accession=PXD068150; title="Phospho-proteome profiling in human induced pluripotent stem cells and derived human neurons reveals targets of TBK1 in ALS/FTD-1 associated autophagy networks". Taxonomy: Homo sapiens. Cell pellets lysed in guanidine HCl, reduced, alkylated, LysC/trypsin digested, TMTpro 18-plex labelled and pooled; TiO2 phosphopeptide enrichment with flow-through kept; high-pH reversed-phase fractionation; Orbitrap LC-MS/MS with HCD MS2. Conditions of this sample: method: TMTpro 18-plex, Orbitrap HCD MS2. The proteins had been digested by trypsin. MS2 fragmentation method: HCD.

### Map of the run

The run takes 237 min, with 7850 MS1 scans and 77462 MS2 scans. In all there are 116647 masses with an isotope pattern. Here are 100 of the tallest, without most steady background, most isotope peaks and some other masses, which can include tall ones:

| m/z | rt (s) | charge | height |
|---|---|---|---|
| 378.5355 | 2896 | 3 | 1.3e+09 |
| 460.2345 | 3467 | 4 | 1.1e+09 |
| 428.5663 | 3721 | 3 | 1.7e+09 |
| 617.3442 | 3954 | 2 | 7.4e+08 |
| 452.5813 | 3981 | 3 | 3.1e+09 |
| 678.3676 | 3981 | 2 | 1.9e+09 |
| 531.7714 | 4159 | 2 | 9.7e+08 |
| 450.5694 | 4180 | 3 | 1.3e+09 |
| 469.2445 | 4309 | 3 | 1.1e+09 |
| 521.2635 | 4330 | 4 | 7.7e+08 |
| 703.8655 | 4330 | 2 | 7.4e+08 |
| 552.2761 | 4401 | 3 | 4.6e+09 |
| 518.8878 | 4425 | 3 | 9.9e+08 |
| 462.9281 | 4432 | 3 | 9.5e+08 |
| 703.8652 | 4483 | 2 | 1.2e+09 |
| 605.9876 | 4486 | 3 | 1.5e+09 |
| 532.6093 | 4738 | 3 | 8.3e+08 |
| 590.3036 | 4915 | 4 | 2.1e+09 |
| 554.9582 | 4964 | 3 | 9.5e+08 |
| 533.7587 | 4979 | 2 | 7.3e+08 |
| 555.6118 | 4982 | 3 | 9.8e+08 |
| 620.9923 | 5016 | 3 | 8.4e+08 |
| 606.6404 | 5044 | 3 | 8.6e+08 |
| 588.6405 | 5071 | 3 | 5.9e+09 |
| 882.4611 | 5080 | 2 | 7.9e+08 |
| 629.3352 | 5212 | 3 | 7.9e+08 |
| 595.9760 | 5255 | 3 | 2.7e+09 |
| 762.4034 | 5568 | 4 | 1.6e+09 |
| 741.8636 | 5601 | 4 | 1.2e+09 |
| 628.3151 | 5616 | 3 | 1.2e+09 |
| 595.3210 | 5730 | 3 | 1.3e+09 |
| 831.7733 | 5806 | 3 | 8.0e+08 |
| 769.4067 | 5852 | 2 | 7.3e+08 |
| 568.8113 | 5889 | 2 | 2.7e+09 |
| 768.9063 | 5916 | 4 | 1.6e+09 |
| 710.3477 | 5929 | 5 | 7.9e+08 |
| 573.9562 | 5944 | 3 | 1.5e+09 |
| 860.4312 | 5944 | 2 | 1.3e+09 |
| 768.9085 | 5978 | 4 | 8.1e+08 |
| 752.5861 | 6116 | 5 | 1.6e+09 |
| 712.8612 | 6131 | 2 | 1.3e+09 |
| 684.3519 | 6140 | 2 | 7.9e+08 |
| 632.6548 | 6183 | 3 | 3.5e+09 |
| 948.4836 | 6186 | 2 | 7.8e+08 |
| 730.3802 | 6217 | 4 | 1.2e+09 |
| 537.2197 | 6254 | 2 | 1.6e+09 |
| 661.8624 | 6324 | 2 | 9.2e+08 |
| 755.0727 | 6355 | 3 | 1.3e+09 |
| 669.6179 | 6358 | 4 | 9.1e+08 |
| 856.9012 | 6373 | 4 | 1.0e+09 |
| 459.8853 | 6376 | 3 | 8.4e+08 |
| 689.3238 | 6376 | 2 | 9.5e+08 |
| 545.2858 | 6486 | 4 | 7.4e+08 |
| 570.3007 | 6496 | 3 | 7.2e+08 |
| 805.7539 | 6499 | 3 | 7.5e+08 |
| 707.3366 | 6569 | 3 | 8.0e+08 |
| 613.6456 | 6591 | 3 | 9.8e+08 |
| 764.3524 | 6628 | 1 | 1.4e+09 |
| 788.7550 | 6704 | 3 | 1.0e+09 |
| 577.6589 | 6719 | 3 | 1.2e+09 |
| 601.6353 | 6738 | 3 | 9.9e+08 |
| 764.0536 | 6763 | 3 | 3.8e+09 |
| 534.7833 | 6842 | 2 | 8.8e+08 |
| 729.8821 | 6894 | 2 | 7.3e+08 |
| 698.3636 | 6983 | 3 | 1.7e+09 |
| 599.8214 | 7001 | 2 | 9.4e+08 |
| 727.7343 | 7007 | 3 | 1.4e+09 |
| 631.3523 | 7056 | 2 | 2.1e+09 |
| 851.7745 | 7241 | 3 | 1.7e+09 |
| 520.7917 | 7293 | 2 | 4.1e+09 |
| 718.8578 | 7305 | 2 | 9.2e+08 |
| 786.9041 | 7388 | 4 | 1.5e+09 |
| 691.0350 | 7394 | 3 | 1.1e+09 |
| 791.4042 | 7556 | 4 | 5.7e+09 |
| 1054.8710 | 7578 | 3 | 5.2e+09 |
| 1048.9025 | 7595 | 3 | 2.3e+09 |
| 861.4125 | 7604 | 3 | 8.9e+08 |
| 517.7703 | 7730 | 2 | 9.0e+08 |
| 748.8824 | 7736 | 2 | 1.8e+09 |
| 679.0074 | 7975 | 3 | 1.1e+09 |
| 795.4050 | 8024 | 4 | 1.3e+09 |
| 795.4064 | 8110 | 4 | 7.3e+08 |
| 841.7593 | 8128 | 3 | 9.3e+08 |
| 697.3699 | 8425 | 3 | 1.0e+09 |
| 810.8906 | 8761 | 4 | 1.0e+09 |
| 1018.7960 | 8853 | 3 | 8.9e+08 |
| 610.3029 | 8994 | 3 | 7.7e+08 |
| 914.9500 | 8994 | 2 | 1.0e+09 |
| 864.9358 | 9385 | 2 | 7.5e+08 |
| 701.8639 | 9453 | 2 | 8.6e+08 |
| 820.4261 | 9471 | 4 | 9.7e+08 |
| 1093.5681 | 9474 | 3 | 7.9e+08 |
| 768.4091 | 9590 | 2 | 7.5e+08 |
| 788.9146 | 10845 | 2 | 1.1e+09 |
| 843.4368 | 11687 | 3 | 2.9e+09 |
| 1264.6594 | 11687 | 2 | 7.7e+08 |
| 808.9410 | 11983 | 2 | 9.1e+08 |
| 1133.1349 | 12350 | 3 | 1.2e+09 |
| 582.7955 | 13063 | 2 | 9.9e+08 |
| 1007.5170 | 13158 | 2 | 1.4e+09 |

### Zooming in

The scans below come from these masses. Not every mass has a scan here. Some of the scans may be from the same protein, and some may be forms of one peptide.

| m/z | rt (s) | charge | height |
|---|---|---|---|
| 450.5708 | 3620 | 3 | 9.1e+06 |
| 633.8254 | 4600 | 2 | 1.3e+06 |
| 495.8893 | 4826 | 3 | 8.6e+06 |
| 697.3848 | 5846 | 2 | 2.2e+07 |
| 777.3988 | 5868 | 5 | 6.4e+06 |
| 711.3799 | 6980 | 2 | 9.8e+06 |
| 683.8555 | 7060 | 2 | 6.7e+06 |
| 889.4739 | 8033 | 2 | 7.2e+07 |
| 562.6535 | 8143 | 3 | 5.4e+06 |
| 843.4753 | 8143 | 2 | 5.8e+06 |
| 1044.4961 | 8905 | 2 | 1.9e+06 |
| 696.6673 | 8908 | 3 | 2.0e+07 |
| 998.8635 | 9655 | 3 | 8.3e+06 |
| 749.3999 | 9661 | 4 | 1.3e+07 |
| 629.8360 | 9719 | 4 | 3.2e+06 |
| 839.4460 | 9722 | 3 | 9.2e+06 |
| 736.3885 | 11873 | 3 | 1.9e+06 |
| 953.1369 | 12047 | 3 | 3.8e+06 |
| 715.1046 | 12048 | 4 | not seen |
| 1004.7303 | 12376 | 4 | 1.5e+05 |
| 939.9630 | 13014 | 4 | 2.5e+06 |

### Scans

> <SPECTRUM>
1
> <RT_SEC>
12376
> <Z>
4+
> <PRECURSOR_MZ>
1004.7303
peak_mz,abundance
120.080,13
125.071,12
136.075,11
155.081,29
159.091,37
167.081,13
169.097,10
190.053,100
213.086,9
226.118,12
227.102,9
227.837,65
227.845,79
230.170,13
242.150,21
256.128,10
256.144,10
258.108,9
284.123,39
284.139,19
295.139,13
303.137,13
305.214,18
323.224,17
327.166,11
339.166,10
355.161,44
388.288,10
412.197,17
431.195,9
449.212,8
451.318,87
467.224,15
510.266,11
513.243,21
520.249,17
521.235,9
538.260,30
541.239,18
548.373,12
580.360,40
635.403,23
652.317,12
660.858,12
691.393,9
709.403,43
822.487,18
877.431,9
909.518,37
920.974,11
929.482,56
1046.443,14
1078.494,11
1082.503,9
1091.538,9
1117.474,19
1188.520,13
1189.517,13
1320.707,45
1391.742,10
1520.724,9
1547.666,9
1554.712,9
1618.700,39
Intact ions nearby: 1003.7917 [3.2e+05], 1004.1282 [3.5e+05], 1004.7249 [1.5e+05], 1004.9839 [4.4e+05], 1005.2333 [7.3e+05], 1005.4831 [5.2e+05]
Labelled peaks: {"y1 +K(tmtpro)": 451.318, "y2 +E": 580.360, "y3 +E": 709.403, "y4 +L": 822.487, "y5 +S": 909.518, "y8 +PWQ": 1320.707, "y8++": 660.858, "y9 +A": 1391.742, "y14++": 929.482, "b1 +(ac)-M(ox)": 190.053, "b2 +L": 303.137, "b3 +Q": 431.195, "b14": 1547.666, "b15 +A": 1618.700, "y3-H2O": 691.393, "y14-NH3++": 920.974, "b10-H3PO4": 1082.503, "b15-H3PO4": 1520.724, "b15-CH4SO": 1554.712, "int PG": 155.081, "int AP": 169.097, "int QP": 226.118, "int LQ": 242.150, "int WP-CO": 256.144, "int GEA": 258.108, "int PGE": 284.123, "int WP": 284.139, "int PGPS": 339.166, "int APGE": 355.161, "int PWQ": 412.197, "int PGPSQ": 467.224, "int PGPSQA": 538.260, "int PGEAW": 541.239, "imm(W)": 159.091, "whole tag": 305.214}
Best candidate: (ac)-M(ox)LQPGPHPPS(ph)PQAAAPGEAWPGPSQAPWQSLEEK(tmtpro)
Conf.: 90%

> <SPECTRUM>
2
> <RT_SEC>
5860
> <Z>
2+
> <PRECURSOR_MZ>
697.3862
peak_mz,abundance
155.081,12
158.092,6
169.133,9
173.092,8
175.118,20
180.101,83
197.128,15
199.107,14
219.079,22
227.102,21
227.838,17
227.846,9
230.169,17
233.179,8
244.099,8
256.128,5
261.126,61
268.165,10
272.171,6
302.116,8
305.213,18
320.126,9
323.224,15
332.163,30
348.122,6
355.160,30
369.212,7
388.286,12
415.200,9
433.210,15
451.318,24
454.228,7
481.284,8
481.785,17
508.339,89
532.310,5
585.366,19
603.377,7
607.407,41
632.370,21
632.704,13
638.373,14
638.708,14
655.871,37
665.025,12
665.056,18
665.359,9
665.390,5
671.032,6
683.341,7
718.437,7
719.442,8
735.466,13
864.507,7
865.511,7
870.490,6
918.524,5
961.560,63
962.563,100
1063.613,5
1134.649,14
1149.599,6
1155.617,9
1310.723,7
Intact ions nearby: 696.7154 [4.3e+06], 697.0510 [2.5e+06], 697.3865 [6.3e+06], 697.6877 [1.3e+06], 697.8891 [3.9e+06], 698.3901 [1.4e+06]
Labelled peaks: {"y1 +K(tmtpro)": 451.318, "y2 +G": 508.339, "y3 +V": 607.407, "y4 +Q": 735.466, "y5 +E": 864.507, "y6 +P": 961.560, "y6++": 481.284, "b2 +IM(ox)": 261.126, "b3 +A": 332.163, "b4 +T": 433.210, "y4-NH3": 718.437, "b2-CH4SO": 197.128, "b3-CH4SO": 268.165, "b4-CH4SO": 369.212, "b4-H2O": 415.200, "parent-CH4SO++": 665.390, "int M(ox)AT-H2O": 302.116, "int M(ox)AT": 320.126, "int PEQ": 355.160, "int PEQV": 454.228, "whole tag": 305.213, "y5 13C": 865.511}
Best candidate: IM(ox)ATPEQVGK(tmtpro)
Conf.: 99%

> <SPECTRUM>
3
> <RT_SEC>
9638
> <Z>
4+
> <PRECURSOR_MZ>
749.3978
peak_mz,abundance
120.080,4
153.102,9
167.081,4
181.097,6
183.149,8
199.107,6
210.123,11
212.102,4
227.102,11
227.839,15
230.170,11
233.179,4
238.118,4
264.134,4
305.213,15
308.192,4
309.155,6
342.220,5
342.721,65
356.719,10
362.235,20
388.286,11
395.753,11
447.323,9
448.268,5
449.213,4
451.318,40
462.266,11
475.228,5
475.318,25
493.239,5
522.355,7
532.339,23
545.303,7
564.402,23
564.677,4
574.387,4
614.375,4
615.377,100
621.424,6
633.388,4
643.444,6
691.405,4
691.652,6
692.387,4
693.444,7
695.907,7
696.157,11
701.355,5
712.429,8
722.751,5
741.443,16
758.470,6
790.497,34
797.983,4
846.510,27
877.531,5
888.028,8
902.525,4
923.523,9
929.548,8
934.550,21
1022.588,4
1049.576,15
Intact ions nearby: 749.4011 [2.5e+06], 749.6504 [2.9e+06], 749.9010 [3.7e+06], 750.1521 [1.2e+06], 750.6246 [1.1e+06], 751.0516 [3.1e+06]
Labelled peaks: {"y1 +K(tmtpro)": 451.318, "y2 +I": 564.402, "y3 +E": 693.444, "y4 +P": 790.497, "y4++": 395.753, "y5 +S": 877.531, "y6 +G": 934.550, "y7 +N(deam)": 1049.576, "y8++ +K(tmtpro)": 741.443, "y9++ +I": 797.983, "y10++ +P": 846.510, "y10+++": 564.677, "b1 +(tmtpro)-G": 362.235, "b2 +I": 475.318, "b3 +G": 532.339, "y11-H2O++": 888.028, "b4-H3PO4": 615.377, "b5-H3PO4": 712.429, "b7-H3PO4": 923.523, "a2": 447.323, "int TP-H2O": 181.097, "int TP": 199.107, "int PN": 212.102, "int PE": 227.102, "int PPN": 309.155, "int PIK(tmtpro)": 643.444, "int K(tmtpro)N(deam)GS": 692.387, "int PIK(tmtpro)N(deam)": 758.470, "int PIK(tmtpro)N(deam)GS": 902.525, "whole tag": 305.213}
Best candidate: (tmtpro)-GIGT(ph)PPNT(ph)TPIK(tmtpro)N(deam)GSPEIK(tmtpro)
Conf.: 90%

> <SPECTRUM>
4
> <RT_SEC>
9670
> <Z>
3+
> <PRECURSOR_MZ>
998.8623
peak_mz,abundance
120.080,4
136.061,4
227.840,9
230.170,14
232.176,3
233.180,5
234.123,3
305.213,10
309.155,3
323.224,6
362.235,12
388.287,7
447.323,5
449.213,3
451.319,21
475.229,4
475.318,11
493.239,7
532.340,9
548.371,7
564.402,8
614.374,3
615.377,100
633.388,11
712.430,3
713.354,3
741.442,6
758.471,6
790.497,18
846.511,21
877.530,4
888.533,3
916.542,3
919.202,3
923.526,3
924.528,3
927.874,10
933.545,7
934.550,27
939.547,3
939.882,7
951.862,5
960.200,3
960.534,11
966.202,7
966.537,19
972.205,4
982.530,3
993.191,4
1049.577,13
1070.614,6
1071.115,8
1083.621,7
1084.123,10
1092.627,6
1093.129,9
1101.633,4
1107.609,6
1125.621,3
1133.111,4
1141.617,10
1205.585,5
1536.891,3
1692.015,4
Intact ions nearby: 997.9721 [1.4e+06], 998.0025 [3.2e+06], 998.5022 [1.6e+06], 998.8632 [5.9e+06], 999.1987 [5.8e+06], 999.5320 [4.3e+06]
The same neutral mass as scan 3, in a different charge state. The peaks in common include that scan's y1, y2, y4, y5, y6, y7, y8++ and y10++.
Labelled peaks: {"y1 +K(tmtpro)": 451.319, "y2 +I": 564.402, "y4 +PE": 790.497, "y5 +S": 877.530, "y6 +G": 934.550, "y7 +N(deam)": 1049.577, "y8++ +K(tmtpro)": 741.442, "y10 +PI": 1692.015, "y10++": 846.511, "y15++": 1141.617, "b1 +(tmtpro)-G": 362.235, "b2 +I": 475.318, "b3 +G": 532.340, "b4 +T(ph)": 713.354, "y6-H2O": 916.542, "y15-H3PO4++": 1092.627, "y15-NH3++": 1133.111, "b4-H3PO4": 615.377, "b5-H3PO4": 712.430, "b7-H3PO4": 923.526, "b9-H3PO4": 1205.585, "a2": 447.323, "parent-H3PO4+++": 966.202, "parent-NH3+++": 993.191, "int PPN": 309.155, "int PIK(tmtpro)N(deam)": 758.471, "whole tag": 305.213, "b7-H3PO4 13C": 924.528, "parent-H3PO4+++ 13C": 966.537, "y15-H3PO4++ 13C": 1093.129}
Best candidate: (tmtpro)-GIGT(ph)PPNT(ph)TPIK(tmtpro)N(deam)GSPEIK(tmtpro)
Conf.: 90%

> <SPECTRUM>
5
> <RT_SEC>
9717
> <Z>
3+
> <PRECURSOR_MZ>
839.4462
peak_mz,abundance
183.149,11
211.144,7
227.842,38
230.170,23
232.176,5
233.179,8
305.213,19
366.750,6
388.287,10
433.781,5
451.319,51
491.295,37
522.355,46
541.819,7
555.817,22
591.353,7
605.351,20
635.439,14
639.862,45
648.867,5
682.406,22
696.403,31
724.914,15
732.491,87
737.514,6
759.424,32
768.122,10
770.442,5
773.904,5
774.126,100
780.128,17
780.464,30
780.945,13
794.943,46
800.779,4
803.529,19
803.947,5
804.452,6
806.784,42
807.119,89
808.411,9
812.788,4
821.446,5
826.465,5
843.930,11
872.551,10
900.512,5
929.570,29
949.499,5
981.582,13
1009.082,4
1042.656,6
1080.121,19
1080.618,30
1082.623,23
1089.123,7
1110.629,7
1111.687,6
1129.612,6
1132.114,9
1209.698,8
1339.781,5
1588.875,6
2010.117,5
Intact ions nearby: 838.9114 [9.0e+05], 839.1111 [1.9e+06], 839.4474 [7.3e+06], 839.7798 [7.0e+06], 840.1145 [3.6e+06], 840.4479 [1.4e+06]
Labelled peaks: {"y1 +K(tmtpro)": 451.319, "y2 +A": 522.355, "y3 +L": 635.439, "y4 +P": 732.491, "y4++": 366.750, "y5 +A": 803.529, "b1 +(tmtpro)-K(tmtpro)": 737.514, "b2++ +E": 433.781, "b3 +D": 981.582, "b3++": 491.295, "b4 +E": 1110.629, "b4++": 555.817, "b5 +V": 1209.698, "b5++": 605.351, "b8++ +S(ph)IG": 773.904, "y6-H3PO4": 872.551, "y7-H3PO4": 929.570, "y8-H3PO4": 1042.656, "b6-H3PO4++": 639.862, "b7-H3PO4++": 696.403, "b8-H3PO4++": 724.914, "b9-H3PO4++": 808.411, "b10-H3PO4++": 843.930, "a4": 1082.623, "parent-H3PO4+++": 806.784, "int PL-CO": 183.149, "int PL": 211.144, "whole tag": 305.213, "parent-H3PO4+++ 13C": 807.119}
Best candidate: (tmtpro)-K(tmtpro)EDEVS(ph)IGS(ph)APLAK(tmtpro)
Conf.: 99%

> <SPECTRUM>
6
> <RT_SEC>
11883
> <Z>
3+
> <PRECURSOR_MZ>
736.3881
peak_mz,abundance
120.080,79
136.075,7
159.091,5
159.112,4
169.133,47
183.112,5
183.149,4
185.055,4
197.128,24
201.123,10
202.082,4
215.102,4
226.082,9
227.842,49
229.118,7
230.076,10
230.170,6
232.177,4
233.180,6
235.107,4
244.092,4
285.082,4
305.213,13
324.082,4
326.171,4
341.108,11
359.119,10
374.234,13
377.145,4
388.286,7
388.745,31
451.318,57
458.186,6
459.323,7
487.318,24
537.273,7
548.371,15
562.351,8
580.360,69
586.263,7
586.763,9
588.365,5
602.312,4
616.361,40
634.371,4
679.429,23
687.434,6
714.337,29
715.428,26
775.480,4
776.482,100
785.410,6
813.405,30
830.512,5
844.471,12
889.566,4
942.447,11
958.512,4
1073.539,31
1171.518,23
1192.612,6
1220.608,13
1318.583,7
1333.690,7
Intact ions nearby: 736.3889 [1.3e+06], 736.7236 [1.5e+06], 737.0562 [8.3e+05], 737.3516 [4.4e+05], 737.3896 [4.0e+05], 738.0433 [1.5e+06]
Labelled peaks: {"y1 +K(tmtpro)": 451.318, "y2 +E": 580.360, "y3 +V": 679.429, "y4 +P": 776.482, "y4++": 388.745, "y5 +L": 889.566, "b3 +(tmtpro)-S(ph)IE": 714.337, "b4 +V": 813.405, "b5 +E": 942.447, "b7 +ND": 1171.518, "b8 +F": 1318.583, "y2-H2O": 562.351, "b2-H3PO4": 487.318, "b3-H3PO4": 616.361, "b4-H3PO4": 715.428, "b5-H3PO4": 844.471, "b6-H3PO4": 958.512, "b7-H3PO4": 1073.539, "b8-H3PO4": 1220.608, "b9-H3PO4": 1333.690, "a4": 785.410, "int PV-CO": 169.133, "int PV": 197.128, "int EV-CO": 201.123, "int ND-CO": 202.082, "int EN-H2O": 226.082, "int EV": 229.118, "int ND": 230.076, "int EN": 244.092, "int PVE": 326.171, "int END-H2O": 341.108, "int END": 359.119, "int NDF": 377.145, "int VEND": 458.186, "imm(F)": 120.080, "whole tag": 305.213}
Best candidate: (tmtpro)-S(ph)IEVENDFLPVEK(tmtpro)
Conf.: 99%

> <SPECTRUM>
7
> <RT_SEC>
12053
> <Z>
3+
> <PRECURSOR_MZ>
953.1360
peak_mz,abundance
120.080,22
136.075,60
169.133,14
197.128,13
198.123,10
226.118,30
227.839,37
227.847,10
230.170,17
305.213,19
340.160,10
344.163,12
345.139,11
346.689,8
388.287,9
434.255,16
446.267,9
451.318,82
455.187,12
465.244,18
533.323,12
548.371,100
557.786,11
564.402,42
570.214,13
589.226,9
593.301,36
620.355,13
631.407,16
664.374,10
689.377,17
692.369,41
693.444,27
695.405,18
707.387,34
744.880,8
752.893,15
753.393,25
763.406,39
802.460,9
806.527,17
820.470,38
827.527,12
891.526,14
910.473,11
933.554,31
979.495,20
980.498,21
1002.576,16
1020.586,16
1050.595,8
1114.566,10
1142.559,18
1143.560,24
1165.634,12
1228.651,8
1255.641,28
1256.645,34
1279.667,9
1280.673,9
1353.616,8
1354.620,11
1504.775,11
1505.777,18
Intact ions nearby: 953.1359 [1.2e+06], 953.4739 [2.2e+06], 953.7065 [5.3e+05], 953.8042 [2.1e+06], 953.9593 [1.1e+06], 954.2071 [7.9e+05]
Labelled peaks: {"y1 +K(tmtpro)": 451.318, "y2 +L": 564.402, "y3 +E": 693.444, "y4 +L": 806.527, "y6 +DE": 1050.595, "y7 +D": 1165.634, "y8 +N": 1279.667, "y10 +PQ": 1504.775, "y10++": 752.893, "b1 +(tmtpro)-C(cam)": 465.244, "b2 +Q": 593.301, "b3 +V": 692.369, "b4 +A": 763.406, "b5 +F": 910.473, "b8 +S(ph)YL": 1353.616, "b6-H3PO4": 979.495, "b7-H3PO4": 1142.559, "b8-H3PO4": 1255.641, "a3": 664.374, "int PQ-CO": 198.123, "int PQ": 226.118, "int PQN": 340.160, "int PQND": 455.187, "int PQNDD": 570.214, "imm(F)": 120.080, "imm(Y)": 136.075, "whole tag": 305.213, "y10++ 13C": 753.393, "b6-H3PO4 13C": 980.498, "b7-H3PO4 13C": 1143.560, "b8-H3PO4 13C": 1256.645, "y8 13C": 1280.673, "b8 13C": 1354.620, "y10 13C": 1505.777}
Best candidate: (tmtpro)-C(cam)QVAFS(ph)YLPQNDDELELK(tmtpro)
Conf.: 99%
Probably co-isolated: (tmtpro)-EVSSLLSYTQDLTGDGDGEDGDGSDTPVM(ox)PK(tmtpro), charge 4, m/z 953.21; its peaks: b2 533.323, y2 548.371, b3 620.355, y3 695.405, b4 707.387, b5 820.470, y5 891.526, b6 933.554, b7 1020.586

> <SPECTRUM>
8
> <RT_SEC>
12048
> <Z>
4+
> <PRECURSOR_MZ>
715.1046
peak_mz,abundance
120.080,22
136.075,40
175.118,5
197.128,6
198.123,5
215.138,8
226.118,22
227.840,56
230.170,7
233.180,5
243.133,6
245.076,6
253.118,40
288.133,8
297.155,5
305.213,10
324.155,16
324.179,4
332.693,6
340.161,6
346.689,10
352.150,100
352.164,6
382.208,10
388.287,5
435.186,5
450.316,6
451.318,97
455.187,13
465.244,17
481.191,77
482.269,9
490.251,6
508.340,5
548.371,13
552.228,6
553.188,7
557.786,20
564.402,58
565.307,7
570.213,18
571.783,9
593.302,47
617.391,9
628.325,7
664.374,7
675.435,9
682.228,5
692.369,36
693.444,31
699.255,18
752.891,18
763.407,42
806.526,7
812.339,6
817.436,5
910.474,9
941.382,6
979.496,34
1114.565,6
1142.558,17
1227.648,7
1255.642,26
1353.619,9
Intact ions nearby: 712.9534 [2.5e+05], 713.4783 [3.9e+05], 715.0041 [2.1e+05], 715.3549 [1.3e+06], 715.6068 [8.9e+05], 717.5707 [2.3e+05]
The same neutral mass as scan 7, in a different charge state and at about the same time. Shared peaks include scan 7's b4, b5, b8, y1, y2, y3, y4 and y10++.
Labelled peaks: {"y1 +K(tmtpro)": 451.318, "y2 +L": 564.402, "y3 +E": 693.444, "y4 +L": 806.526, "y10++": 752.891, "b1 +(tmtpro)-C(cam)": 465.244, "b2 +Q": 593.302, "b3 +V": 692.369, "b4 +A": 763.407, "b5 +F": 910.474, "b8 +S(ph)YL": 1353.619, "y3-H2O": 675.435, "b6-H3PO4": 979.496, "b7-H3PO4": 1142.558, "b8-H3PO4": 1255.642, "a2": 565.307, "a3": 664.374, "int PQ-CO": 198.123, "int EL-CO": 215.138, "int PQ": 226.118, "int EL": 243.133, "int DE": 245.076, "int PQN": 340.161, "int PQND": 455.187, "int PQNDD": 570.213, "int PQNDDE": 699.255, "imm(F)": 120.080, "imm(Y)": 136.075, "whole tag": 305.213}
Best candidate: (tmtpro)-C(cam)QVAFS(ph)YLPQNDDELELK(tmtpro)
Conf.: 99%

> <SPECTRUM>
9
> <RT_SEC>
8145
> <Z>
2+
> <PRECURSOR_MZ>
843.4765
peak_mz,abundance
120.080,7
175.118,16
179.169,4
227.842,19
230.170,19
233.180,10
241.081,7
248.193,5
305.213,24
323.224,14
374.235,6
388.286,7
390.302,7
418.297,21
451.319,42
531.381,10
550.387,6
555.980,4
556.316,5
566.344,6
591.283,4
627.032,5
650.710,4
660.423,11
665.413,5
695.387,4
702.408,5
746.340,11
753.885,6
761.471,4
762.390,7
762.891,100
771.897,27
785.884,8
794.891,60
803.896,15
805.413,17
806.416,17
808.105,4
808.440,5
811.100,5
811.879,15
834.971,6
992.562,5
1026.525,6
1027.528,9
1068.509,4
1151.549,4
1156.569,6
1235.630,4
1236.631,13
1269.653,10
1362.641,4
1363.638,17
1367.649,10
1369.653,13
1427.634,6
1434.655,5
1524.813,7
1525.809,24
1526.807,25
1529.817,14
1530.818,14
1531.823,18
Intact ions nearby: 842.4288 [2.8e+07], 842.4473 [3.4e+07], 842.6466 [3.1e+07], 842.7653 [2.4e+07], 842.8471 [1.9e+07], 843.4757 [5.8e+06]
Labelled peaks: {"y1 +K(tmtpro)": 451.319, "y2 +D": 566.344, "y3 +E": 695.387, "y6 +TTE": 1026.525, "b1 +(tmtpro)-L": 418.297, "b2 +L": 531.381, "b3 +E": 660.423, "b4 +T": 761.471, "b8": 1235.630, "y4-H2O": 806.416, "a1": 390.302, "whole tag": 305.213}
Best candidate: (tmtpro)-LLETTEEDK(tmtpro)
Conf.: 99%

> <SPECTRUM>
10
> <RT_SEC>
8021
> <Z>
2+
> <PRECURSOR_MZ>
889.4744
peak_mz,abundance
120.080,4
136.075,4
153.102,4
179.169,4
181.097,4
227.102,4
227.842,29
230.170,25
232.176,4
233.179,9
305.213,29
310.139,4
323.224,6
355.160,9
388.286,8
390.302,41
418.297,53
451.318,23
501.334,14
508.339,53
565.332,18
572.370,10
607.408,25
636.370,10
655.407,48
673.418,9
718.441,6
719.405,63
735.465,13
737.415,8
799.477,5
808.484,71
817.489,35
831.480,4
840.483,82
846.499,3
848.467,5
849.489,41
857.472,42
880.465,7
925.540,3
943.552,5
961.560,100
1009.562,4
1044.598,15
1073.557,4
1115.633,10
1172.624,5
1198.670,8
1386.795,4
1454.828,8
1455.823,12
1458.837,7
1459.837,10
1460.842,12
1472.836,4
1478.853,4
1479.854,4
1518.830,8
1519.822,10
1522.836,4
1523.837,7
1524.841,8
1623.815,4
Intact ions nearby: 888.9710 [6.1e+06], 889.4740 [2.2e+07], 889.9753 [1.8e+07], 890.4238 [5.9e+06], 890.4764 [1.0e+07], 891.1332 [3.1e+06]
Compared with scan 2, the neutral mass is about 384.18 Da heavier. Shared peaks include that scan's y1, y2, y3, y4 and y6.
Labelled peaks: {"y1 +K(tmtpro)": 451.318, "y2 +G": 508.339, "y3 +V": 607.408, "y4 +Q": 735.465, "y6 +PE": 961.560, "b1 +(tmtpro)-I": 418.297, "b2 +M(ox)": 565.332, "b3 +A": 636.370, "y4-NH3": 718.441, "y5-H2O": 846.499, "y6-H2O": 943.552, "y7-H3PO4": 1044.598, "y8-H3PO4": 1115.633, "b2-CH4SO": 501.334, "b3-CH4SO": 572.370, "b4-H3PO4": 719.405, "b7-H3PO4": 1073.557, "b8-H3PO4": 1172.624, "a1": 390.302, "parent-H3PO4++": 840.483, "parent-CH4SO++": 857.472, "parent-H2O++": 880.465, "int PE": 227.102, "int PEQ": 355.160, "whole tag": 305.213}
Best candidate: (tmtpro)-IM(ox)AT(ph)PEQVGK(tmtpro)
Conf.: 99%

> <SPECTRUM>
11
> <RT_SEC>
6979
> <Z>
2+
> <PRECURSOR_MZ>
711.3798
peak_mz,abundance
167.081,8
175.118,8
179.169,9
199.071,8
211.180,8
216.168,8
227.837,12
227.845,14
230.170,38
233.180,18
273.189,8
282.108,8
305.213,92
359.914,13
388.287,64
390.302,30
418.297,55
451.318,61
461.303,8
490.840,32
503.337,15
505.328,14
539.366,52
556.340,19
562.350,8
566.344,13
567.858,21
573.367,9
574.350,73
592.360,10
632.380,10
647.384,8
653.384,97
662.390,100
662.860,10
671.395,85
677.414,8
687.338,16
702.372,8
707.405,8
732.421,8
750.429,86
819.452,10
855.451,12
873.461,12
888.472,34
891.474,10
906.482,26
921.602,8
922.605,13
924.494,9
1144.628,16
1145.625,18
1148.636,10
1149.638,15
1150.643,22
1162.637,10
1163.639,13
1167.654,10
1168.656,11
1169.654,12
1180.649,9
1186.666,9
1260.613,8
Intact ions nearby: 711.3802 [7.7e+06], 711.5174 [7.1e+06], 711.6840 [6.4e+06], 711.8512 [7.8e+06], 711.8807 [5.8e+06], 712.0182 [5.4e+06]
Labelled peaks: {"y1 +K(tmtpro)": 451.318, "y2 +D": 566.344, "y4 +PS": 750.429, "b1 +(tmtpro)-I": 418.297, "b2 +S": 505.328, "y4-H2O": 732.421, "y5-H3PO4": 819.452, "y6-H3PO4": 906.482, "b3-H3PO4": 574.350, "b6-H3PO4": 873.461, "a1": 390.302, "parent-H3PO4++": 662.390, "parent-H2O++": 702.372, "whole tag": 305.213}
Best candidate: (tmtpro)-ISS(ph)PSDK(tmtpro)
Conf.: 98%

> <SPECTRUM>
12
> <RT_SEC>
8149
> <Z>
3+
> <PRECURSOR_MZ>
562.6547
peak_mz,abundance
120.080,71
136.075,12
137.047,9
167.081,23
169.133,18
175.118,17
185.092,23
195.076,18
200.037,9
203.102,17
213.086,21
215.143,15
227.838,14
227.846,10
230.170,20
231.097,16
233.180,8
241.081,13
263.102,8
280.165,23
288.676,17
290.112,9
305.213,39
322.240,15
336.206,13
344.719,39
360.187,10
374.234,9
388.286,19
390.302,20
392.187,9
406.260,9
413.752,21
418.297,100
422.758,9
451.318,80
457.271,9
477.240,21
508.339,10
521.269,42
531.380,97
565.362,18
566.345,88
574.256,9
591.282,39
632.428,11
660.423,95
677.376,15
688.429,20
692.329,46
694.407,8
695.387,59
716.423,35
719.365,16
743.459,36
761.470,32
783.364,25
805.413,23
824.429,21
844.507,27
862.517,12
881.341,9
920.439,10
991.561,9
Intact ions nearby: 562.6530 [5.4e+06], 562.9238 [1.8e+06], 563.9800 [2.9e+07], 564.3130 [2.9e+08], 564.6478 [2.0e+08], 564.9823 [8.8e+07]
The same neutral mass as scan 9, in a different charge state and at about the same time. Shared peaks include scan 9's b1, b2, b3, b4, y1, y2 and y3.
Labelled peaks: {"y1 +K(tmtpro)": 451.318, "y2 +D": 566.345, "y3 +E": 695.387, "y4 +E": 824.429, "b1 +(tmtpro)-L": 418.297, "b2 +L": 531.380, "b3 +E": 660.423, "b4 +T": 761.470, "b5 +T": 862.517, "b6 +E": 991.561, "y3-H2O": 677.376, "b4-H2O": 743.459, "b5-H2O": 844.507, "a1": 390.302, "a3": 632.428, "int TT-H2O": 185.092, "int TT": 203.102, "int ET-H2O": 213.086, "int ET": 231.097, "whole tag": 305.213}
Best candidate: (tmtpro)-LLETTEEDK(tmtpro)
Conf.: 99%

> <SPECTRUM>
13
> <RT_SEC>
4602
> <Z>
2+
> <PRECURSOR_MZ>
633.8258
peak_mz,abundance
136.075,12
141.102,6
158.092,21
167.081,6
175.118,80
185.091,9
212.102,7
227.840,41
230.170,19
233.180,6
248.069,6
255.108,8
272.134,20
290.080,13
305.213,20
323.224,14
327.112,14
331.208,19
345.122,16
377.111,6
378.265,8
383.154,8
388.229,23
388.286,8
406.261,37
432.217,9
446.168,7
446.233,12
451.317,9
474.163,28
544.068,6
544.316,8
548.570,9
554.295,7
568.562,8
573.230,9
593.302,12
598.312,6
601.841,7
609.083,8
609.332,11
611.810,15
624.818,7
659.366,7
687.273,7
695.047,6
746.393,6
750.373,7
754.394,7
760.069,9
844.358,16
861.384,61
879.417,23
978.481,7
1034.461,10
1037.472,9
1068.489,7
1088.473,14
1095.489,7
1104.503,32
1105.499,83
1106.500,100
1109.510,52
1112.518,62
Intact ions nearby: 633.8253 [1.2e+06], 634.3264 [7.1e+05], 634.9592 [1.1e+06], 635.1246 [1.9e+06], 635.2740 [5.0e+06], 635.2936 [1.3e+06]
Labelled peaks: {"y1 +R": 175.118, "y3 +VN": 388.229, "y7": 861.384, "b1 +(tmtpro)-T": 406.261, "b4 +PSC(cam)": 750.373, "b5 +E": 879.417, "b6 +V": 978.481, "y1-NH3": 158.092, "y2-NH3": 272.134, "y7-NH3": 844.358, "a1": 378.265, "parent-H2O++": 624.818, "int PSC(cam)-H2O": 327.112, "int PSC(cam)": 345.122, "int SC(cam)E": 377.111, "int PSC(cam)E": 474.163, "int PSC(cam)EV": 573.230, "int PSC(cam)EVN": 687.273, "whole tag": 305.213}
Best candidate: (tmtpro)-TPSC(cam)EVNR
Conf.: 99%

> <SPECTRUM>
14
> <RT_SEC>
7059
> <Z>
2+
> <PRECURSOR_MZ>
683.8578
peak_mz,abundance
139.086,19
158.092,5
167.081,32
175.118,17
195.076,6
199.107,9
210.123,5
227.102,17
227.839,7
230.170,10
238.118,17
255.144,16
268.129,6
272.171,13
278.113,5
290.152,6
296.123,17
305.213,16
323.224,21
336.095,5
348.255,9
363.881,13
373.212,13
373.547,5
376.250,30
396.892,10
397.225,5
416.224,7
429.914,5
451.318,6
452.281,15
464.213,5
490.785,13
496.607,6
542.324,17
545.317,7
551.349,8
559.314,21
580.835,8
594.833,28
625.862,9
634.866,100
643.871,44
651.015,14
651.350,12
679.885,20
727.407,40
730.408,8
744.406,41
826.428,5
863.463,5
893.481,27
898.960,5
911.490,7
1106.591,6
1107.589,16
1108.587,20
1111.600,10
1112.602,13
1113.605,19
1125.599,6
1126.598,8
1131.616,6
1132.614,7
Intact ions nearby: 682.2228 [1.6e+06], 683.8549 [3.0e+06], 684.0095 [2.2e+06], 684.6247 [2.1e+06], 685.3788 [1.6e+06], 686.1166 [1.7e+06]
Labelled peaks: {"y1 +R": 175.118, "y2 +P": 272.171, "y4 +GS": 416.224, "y7 +PTL": 727.407, "b1 +(tmtpro)-A": 376.250, "y1-NH3": 158.092, "y2-NH3": 255.144, "y9-H3PO4": 893.481, "b3-H3PO4": 542.324, "a1": 348.255, "parent-H3PO4++": 634.866, "whole tag": 305.213}
Best candidate: (tmtpro)-APS(ph)PTLGSPR
Conf.: 99%

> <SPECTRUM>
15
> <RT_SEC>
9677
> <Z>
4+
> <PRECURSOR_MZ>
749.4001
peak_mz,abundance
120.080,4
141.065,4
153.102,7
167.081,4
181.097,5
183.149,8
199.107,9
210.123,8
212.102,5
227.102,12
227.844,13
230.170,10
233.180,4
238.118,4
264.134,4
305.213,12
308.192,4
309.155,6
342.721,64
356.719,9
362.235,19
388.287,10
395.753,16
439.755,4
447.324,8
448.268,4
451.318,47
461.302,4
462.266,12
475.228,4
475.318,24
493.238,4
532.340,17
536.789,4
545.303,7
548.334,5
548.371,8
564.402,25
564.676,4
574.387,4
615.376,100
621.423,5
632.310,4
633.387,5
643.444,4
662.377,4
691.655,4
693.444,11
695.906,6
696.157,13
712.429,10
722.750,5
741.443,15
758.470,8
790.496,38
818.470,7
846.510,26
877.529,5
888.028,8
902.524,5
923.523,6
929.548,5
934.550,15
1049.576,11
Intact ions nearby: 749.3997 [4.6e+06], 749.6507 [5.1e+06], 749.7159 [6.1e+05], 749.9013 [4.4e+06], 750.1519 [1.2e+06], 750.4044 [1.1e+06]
Same neutral mass as scan 4, at another charge and at about the same time. Shared peaks include that scan's y1, y2, y4, y5, y6, y7, y8++ and y10++.
Labelled peaks: {"y1 +K(tmtpro)": 451.318, "y2 +I": 564.402, "y3 +E": 693.444, "y4 +P": 790.496, "y4++": 395.753, "y5 +S": 877.529, "y6 +G": 934.550, "y7 +N(deam)": 1049.576, "y8++ +K(tmtpro)": 741.443, "y10++ +PI": 846.510, "y10+++": 564.676, "b1 +(tmtpro)-G": 362.235, "b2 +I": 475.318, "b3 +G": 532.340, "y11-H2O++": 888.028, "b4-H3PO4": 615.376, "b5-H3PO4": 712.429, "b7-H3PO4": 923.523, "a2": 447.324, "int TP-H2O": 181.097, "int TP": 199.107, "int PN": 212.102, "int PE": 227.102, "int PPN": 309.155, "int K(tmtpro)N(deam)": 548.334, "int PIK(tmtpro)": 643.444, "int PIK(tmtpro)N(deam)": 758.470, "int PIK(tmtpro)N(deam)GS": 902.524, "whole tag": 305.213}
Best candidate: (tmtpro)-GIGT(ph)PPNT(ph)TPIK(tmtpro)N(deam)GSPEIK(tmtpro)
Conf.: 90%

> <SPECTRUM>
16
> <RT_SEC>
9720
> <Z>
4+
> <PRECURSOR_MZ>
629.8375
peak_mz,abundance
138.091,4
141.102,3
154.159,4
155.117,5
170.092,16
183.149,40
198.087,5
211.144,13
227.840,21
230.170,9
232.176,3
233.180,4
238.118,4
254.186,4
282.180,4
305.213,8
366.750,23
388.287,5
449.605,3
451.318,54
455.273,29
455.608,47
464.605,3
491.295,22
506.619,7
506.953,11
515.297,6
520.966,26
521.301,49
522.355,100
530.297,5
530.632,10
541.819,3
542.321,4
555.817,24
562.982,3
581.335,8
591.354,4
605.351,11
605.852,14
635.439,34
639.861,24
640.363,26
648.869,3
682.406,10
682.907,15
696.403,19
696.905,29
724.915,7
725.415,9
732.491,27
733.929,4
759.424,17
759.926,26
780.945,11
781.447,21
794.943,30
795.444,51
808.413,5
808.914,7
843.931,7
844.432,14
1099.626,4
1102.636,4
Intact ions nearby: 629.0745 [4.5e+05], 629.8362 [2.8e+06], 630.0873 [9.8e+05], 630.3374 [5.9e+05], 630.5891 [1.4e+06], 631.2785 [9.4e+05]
Same neutral mass as scan 5, in a different charge state and at about the same time. Recurring here: scan 5's b3++, b4++, b5++, y1, y2, y3, y4 and y4++.
Labelled peaks: {"y1 +K(tmtpro)": 451.318, "y2 +A": 522.355, "y3 +L": 635.439, "y4 +P": 732.491, "y4++": 366.750, "b3++ +(tmtpro)-K(tmtpro)ED": 491.295, "b4++ +E": 555.817, "b5++ +V": 605.351, "b6-H3PO4++": 639.861, "b7-H3PO4++": 696.403, "b8-H3PO4++": 724.915, "b9-H3PO4++": 808.413, "b10-H3PO4++": 843.931, "int APL": 282.180, "whole tag": 305.213, "b5++ 13C": 605.852, "b6-H3PO4++ 13C": 640.363, "b7-H3PO4++ 13C": 696.905, "b8-H3PO4++ 13C": 725.415, "b9-H3PO4++ 13C": 808.914, "b10-H3PO4++ 13C": 844.432}
Best candidate: (tmtpro)-K(tmtpro)EDEVS(ph)IGS(ph)APLAK(tmtpro)
Conf.: 99%

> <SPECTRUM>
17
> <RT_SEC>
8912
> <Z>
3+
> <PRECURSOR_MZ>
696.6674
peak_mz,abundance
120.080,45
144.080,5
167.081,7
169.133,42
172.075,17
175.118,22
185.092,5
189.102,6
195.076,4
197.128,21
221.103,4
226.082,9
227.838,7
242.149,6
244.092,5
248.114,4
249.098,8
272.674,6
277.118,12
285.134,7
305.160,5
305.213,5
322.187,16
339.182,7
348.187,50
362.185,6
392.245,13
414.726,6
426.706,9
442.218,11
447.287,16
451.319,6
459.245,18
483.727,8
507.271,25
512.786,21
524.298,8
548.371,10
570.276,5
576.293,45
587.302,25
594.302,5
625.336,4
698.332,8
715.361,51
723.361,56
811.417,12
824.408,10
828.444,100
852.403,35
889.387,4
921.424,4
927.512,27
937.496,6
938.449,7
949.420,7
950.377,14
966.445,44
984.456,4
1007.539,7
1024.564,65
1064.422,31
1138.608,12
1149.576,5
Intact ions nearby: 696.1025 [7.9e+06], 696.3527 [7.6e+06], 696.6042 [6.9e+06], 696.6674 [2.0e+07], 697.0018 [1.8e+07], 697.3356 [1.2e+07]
Labelled peaks: {"y1 +R": 175.118, "y2 +F": 322.187, "y3 +H": 459.245, "y4 +Q": 587.302, "y5 +Q": 715.361, "y6 +L": 828.444, "y6++": 414.726, "y7 +V": 927.512, "y8 +P": 1024.564, "y8++": 512.786, "y9 +N": 1138.608, "b1 +(tmtpro)-S": 392.245, "b2 +D": 507.271, "b5 +S(ph)FE": 950.377, "b6 +N": 1064.422, "y2-NH3": 305.160, "y3-NH3": 442.218, "y4-NH3": 570.276, "y5-NH3": 698.332, "y6-NH3": 811.417, "y8-NH3": 1007.539, "b3-H3PO4": 576.293, "b4-H3PO4": 723.361, "b5-H3PO4": 852.403, "b6-H3PO4": 966.445, "int PV-CO": 169.133, "int PV": 197.128, "int EN-H2O": 226.082, "int LQ": 242.149, "int EN": 244.092, "int FE": 277.118, "int HF": 285.134, "imm(F)": 120.080, "whole tag": 305.213}
Best candidate: (tmtpro)-SDS(ph)FENPVLQQHFR
Conf.: 99%

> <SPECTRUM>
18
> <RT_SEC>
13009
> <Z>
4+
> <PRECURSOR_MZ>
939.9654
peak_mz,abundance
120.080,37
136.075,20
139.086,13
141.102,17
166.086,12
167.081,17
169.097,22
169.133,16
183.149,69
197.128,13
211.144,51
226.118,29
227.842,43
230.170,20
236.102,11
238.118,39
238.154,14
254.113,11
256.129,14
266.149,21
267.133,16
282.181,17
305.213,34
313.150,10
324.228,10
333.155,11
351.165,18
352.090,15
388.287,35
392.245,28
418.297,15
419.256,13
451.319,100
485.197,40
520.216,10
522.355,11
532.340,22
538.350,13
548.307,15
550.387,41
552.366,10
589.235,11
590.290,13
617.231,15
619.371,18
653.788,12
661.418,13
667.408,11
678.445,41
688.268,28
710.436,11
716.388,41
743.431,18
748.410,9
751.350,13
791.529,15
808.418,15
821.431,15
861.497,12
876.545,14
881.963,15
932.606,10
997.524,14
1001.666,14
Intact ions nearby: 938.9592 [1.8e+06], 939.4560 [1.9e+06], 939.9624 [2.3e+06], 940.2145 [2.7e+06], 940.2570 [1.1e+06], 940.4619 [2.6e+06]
Labelled peaks: {"y1 +K(tmtpro)": 451.319, "y2 +V": 550.387, "y3 +Q": 678.445, "y4 +I": 791.529, "y6 +PL": 1001.666, "y11++": 743.431, "b1 +(tmtpro)-N": 419.256, "b2 +I": 532.340, "b3 +S": 619.371, "b5 +SD": 821.431, "y3-NH3": 661.418, "int PQS": 313.150, "int PLL": 324.228, "int PQSGD": 485.197, "whole tag": 305.213}
Best candidate: (tmtpro)-NISSDDS(ph)EDGLDDSNPLLPQSGDPLIQVK(tmtpro)
Conf.: 75%
Lower-ranked matches: (tmtpro)-NISS(ph)DDSEDGLDDSNPLLPQSGDPLIQVK(tmtpro) - 10%

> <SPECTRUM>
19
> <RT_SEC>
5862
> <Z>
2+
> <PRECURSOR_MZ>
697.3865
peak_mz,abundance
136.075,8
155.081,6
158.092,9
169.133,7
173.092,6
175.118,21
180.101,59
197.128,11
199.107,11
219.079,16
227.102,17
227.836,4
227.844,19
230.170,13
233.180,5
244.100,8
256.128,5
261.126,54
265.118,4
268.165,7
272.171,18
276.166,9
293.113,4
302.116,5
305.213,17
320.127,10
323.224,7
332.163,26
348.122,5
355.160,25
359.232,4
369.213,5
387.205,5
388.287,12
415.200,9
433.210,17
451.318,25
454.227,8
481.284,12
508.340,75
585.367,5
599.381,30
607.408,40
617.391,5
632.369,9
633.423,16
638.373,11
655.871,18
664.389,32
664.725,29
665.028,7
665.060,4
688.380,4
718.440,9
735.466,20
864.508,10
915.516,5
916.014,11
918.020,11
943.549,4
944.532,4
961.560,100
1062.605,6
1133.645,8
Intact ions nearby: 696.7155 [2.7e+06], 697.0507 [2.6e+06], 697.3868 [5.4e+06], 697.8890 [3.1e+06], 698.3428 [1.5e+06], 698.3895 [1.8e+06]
The same precursor as scan 2 and at about the same time. The peaks in common include scan 2's b4, y1, y2, y3, y4, y5, y6 and y6++.
Labelled peaks: {"y1 +K(tmtpro)": 451.318, "y2 +G": 508.340, "y3 +V": 607.408, "y4 +Q": 735.466, "y5 +E": 864.508, "y6 +P": 961.560, "y6++": 481.284, "y7 +T": 1062.605, "y8 +A": 1133.645, "b2 +IM(ox)": 261.126, "b3 +A": 332.163, "b4 +T": 433.210, "y4-NH3": 718.440, "y6-H2O": 943.549, "y6-NH3": 944.532, "b2-CH4SO": 197.128, "b3-CH4SO": 268.165, "b4-CH4SO": 369.213, "b4-H2O": 415.200, "parent-H2O++": 688.380, "int AT-H2O": 155.081, "int AT": 173.092, "int TP": 199.107, "int M(ox)A": 219.079, "int PE": 227.102, "int M(ox)AT-H2O": 302.116, "int M(ox)AT": 320.127, "int PEQ": 355.160, "int PEQV": 454.227, "whole tag": 305.213}
Best candidate: IM(ox)ATPEQVGK(tmtpro)
Conf.: 99%

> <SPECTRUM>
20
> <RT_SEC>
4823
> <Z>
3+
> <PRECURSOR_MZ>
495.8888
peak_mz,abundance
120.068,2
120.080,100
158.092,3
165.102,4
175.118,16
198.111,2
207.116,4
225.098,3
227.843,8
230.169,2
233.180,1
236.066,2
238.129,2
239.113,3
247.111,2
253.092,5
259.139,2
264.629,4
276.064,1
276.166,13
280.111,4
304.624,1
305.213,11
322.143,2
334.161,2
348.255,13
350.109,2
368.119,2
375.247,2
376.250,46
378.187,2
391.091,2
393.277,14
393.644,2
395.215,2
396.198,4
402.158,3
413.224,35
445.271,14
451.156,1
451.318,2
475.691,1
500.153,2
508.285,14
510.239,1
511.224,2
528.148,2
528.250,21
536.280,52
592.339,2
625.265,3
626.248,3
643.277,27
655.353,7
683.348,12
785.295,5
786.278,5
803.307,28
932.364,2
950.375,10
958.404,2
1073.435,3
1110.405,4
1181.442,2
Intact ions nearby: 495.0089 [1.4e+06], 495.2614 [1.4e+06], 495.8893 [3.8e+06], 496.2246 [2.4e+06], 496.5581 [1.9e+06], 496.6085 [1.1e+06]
Labelled peaks: {"y1 +R": 175.118, "y2 +T": 276.166, "y3 +H": 413.224, "y3++": 207.116, "y4 +D": 528.250, "y4++": 264.629, "y5 +D": 643.277, "y5++": 322.143, "y6 +C(cam)": 803.307, "y6++": 402.158, "y7 +F": 950.375, "y7++": 475.691, "y8 +C(cam)": 1110.405, "b1 +(tmtpro)-A": 376.250, "b2 +C(cam)": 536.280, "b3 +F": 683.348, "b5 +C(cam)D": 958.404, "b6 +D": 1073.435, "y1-NH3": 158.092, "y2-NH3": 259.139, "y3-H2O": 395.215, "y3-NH3": 396.198, "y3-H2O++": 198.111, "y4-H2O": 510.239, "y4-NH3": 511.224, "y5-H2O": 625.265, "y5-NH3": 626.248, "y6-H2O": 785.295, "y6-NH3": 786.278, "y6-NH3++": 393.644, "y7-H2O": 932.364, "a1": 348.255, "a2": 508.285, "a3": 655.353, "int DH-CO": 225.098, "int HT": 239.113, "int DH": 253.092, "int C(cam)D": 276.064, "int DDH": 368.119, "int C(cam)DD": 391.091, "int C(cam)DDH": 528.148, "imm(F)": 120.080, "whole tag": 305.213}
Best candidate: (tmtpro)-AC(cam)FC(cam)DDHTR
Conf.: 99%

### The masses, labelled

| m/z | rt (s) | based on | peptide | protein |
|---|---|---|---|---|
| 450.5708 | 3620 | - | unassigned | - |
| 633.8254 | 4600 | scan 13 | (tmtpro)-TPSC(cam)EVNR | NSD2 |
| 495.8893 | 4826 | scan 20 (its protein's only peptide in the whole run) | (tmtpro)-AC(cam)FC(cam)DDHTR | ZNF330 (rests on one peptide) |
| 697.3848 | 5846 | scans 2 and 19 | IM(ox)ATPEQVGK(tmtpro) | XRCC6 |
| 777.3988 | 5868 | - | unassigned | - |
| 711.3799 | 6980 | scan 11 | (tmtpro)-ISS(ph)PSDK(tmtpro) | NSD2 |
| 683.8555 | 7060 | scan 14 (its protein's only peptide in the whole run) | (tmtpro)-APS(ph)PTLGSPR | KIF26A (rests on one peptide) |
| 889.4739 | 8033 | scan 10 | (tmtpro)-IM(ox)AT(ph)PEQVGK(tmtpro) | XRCC6 |
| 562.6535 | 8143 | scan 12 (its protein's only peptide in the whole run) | (tmtpro)-LLETTEEDK(tmtpro) | TRMT10C (rests on one peptide) |
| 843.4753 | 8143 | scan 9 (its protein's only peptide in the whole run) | (tmtpro)-LLETTEEDK(tmtpro) | TRMT10C (rests on one peptide) |
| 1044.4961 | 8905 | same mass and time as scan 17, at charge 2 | (tmtpro)-SDS(ph)FENPVLQQHFR | XRCC6 |
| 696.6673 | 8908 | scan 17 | (tmtpro)-SDS(ph)FENPVLQQHFR | XRCC6 |
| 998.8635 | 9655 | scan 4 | (tmtpro)-GIGT(ph)PPNT(ph)TPIK(tmtpro)N(deam)GSPEIK(tmtpro) | NSD2 |
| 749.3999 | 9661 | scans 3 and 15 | (tmtpro)-GIGT(ph)PPNT(ph)TPIK(tmtpro)N(deam)GSPEIK(tmtpro) | NSD2 |
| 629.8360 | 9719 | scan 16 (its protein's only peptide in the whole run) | (tmtpro)-K(tmtpro)EDEVS(ph)IGS(ph)APLAK(tmtpro) | VPS13B (rests on one peptide) |
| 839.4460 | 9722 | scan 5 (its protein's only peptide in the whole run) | (tmtpro)-K(tmtpro)EDEVS(ph)IGS(ph)APLAK(tmtpro) | VPS13B (rests on one peptide) |
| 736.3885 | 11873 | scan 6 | (tmtpro)-S(ph)IEVENDFLPVEK(tmtpro) | SH3KBP1 |
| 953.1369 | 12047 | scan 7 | (tmtpro)-C(cam)QVAFS(ph)YLPQNDDELELK(tmtpro) | SH3KBP1 |
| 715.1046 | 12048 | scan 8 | (tmtpro)-C(cam)QVAFS(ph)YLPQNDDELELK(tmtpro) | SH3KBP1 |
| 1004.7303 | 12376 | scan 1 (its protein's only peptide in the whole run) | (ac)-M(ox)LQPGPHPPS(ph)PQAAAPGEAWPGPSQAPWQSLEEK(tmtpro) | ZBTB7B (rests on one peptide) |
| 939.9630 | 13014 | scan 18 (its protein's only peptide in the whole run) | (tmtpro)-NISSDDS(ph)EDGLDDSNPLLPQSGDPLIQVK(tmtpro) (site uncertain) | INO80 (rests on one peptide) |

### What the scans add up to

- Scans 2, 10, 17 and 19: 2 peptides of X-ray repair cross-complementing protein 6 (XRCC6, P12956). These scans cover residues 452-461 and 475-488 of its 609 residues.
- Scans 3, 4, 11, 13 and 15: 3 peptides of Histone-lysine N-methyltransferase NSD2 (NSD2, O96028). These scans cover residues 35-42, 107-125 and 192-198 of its 1365 residues.
- Scans 6, 7 and 8: 2 peptides of SH3 domain-containing kinase-binding protein 1 (SH3KBP1, Q96B97). These scans cover residues 103-120 and 230-242 of its 665 residues.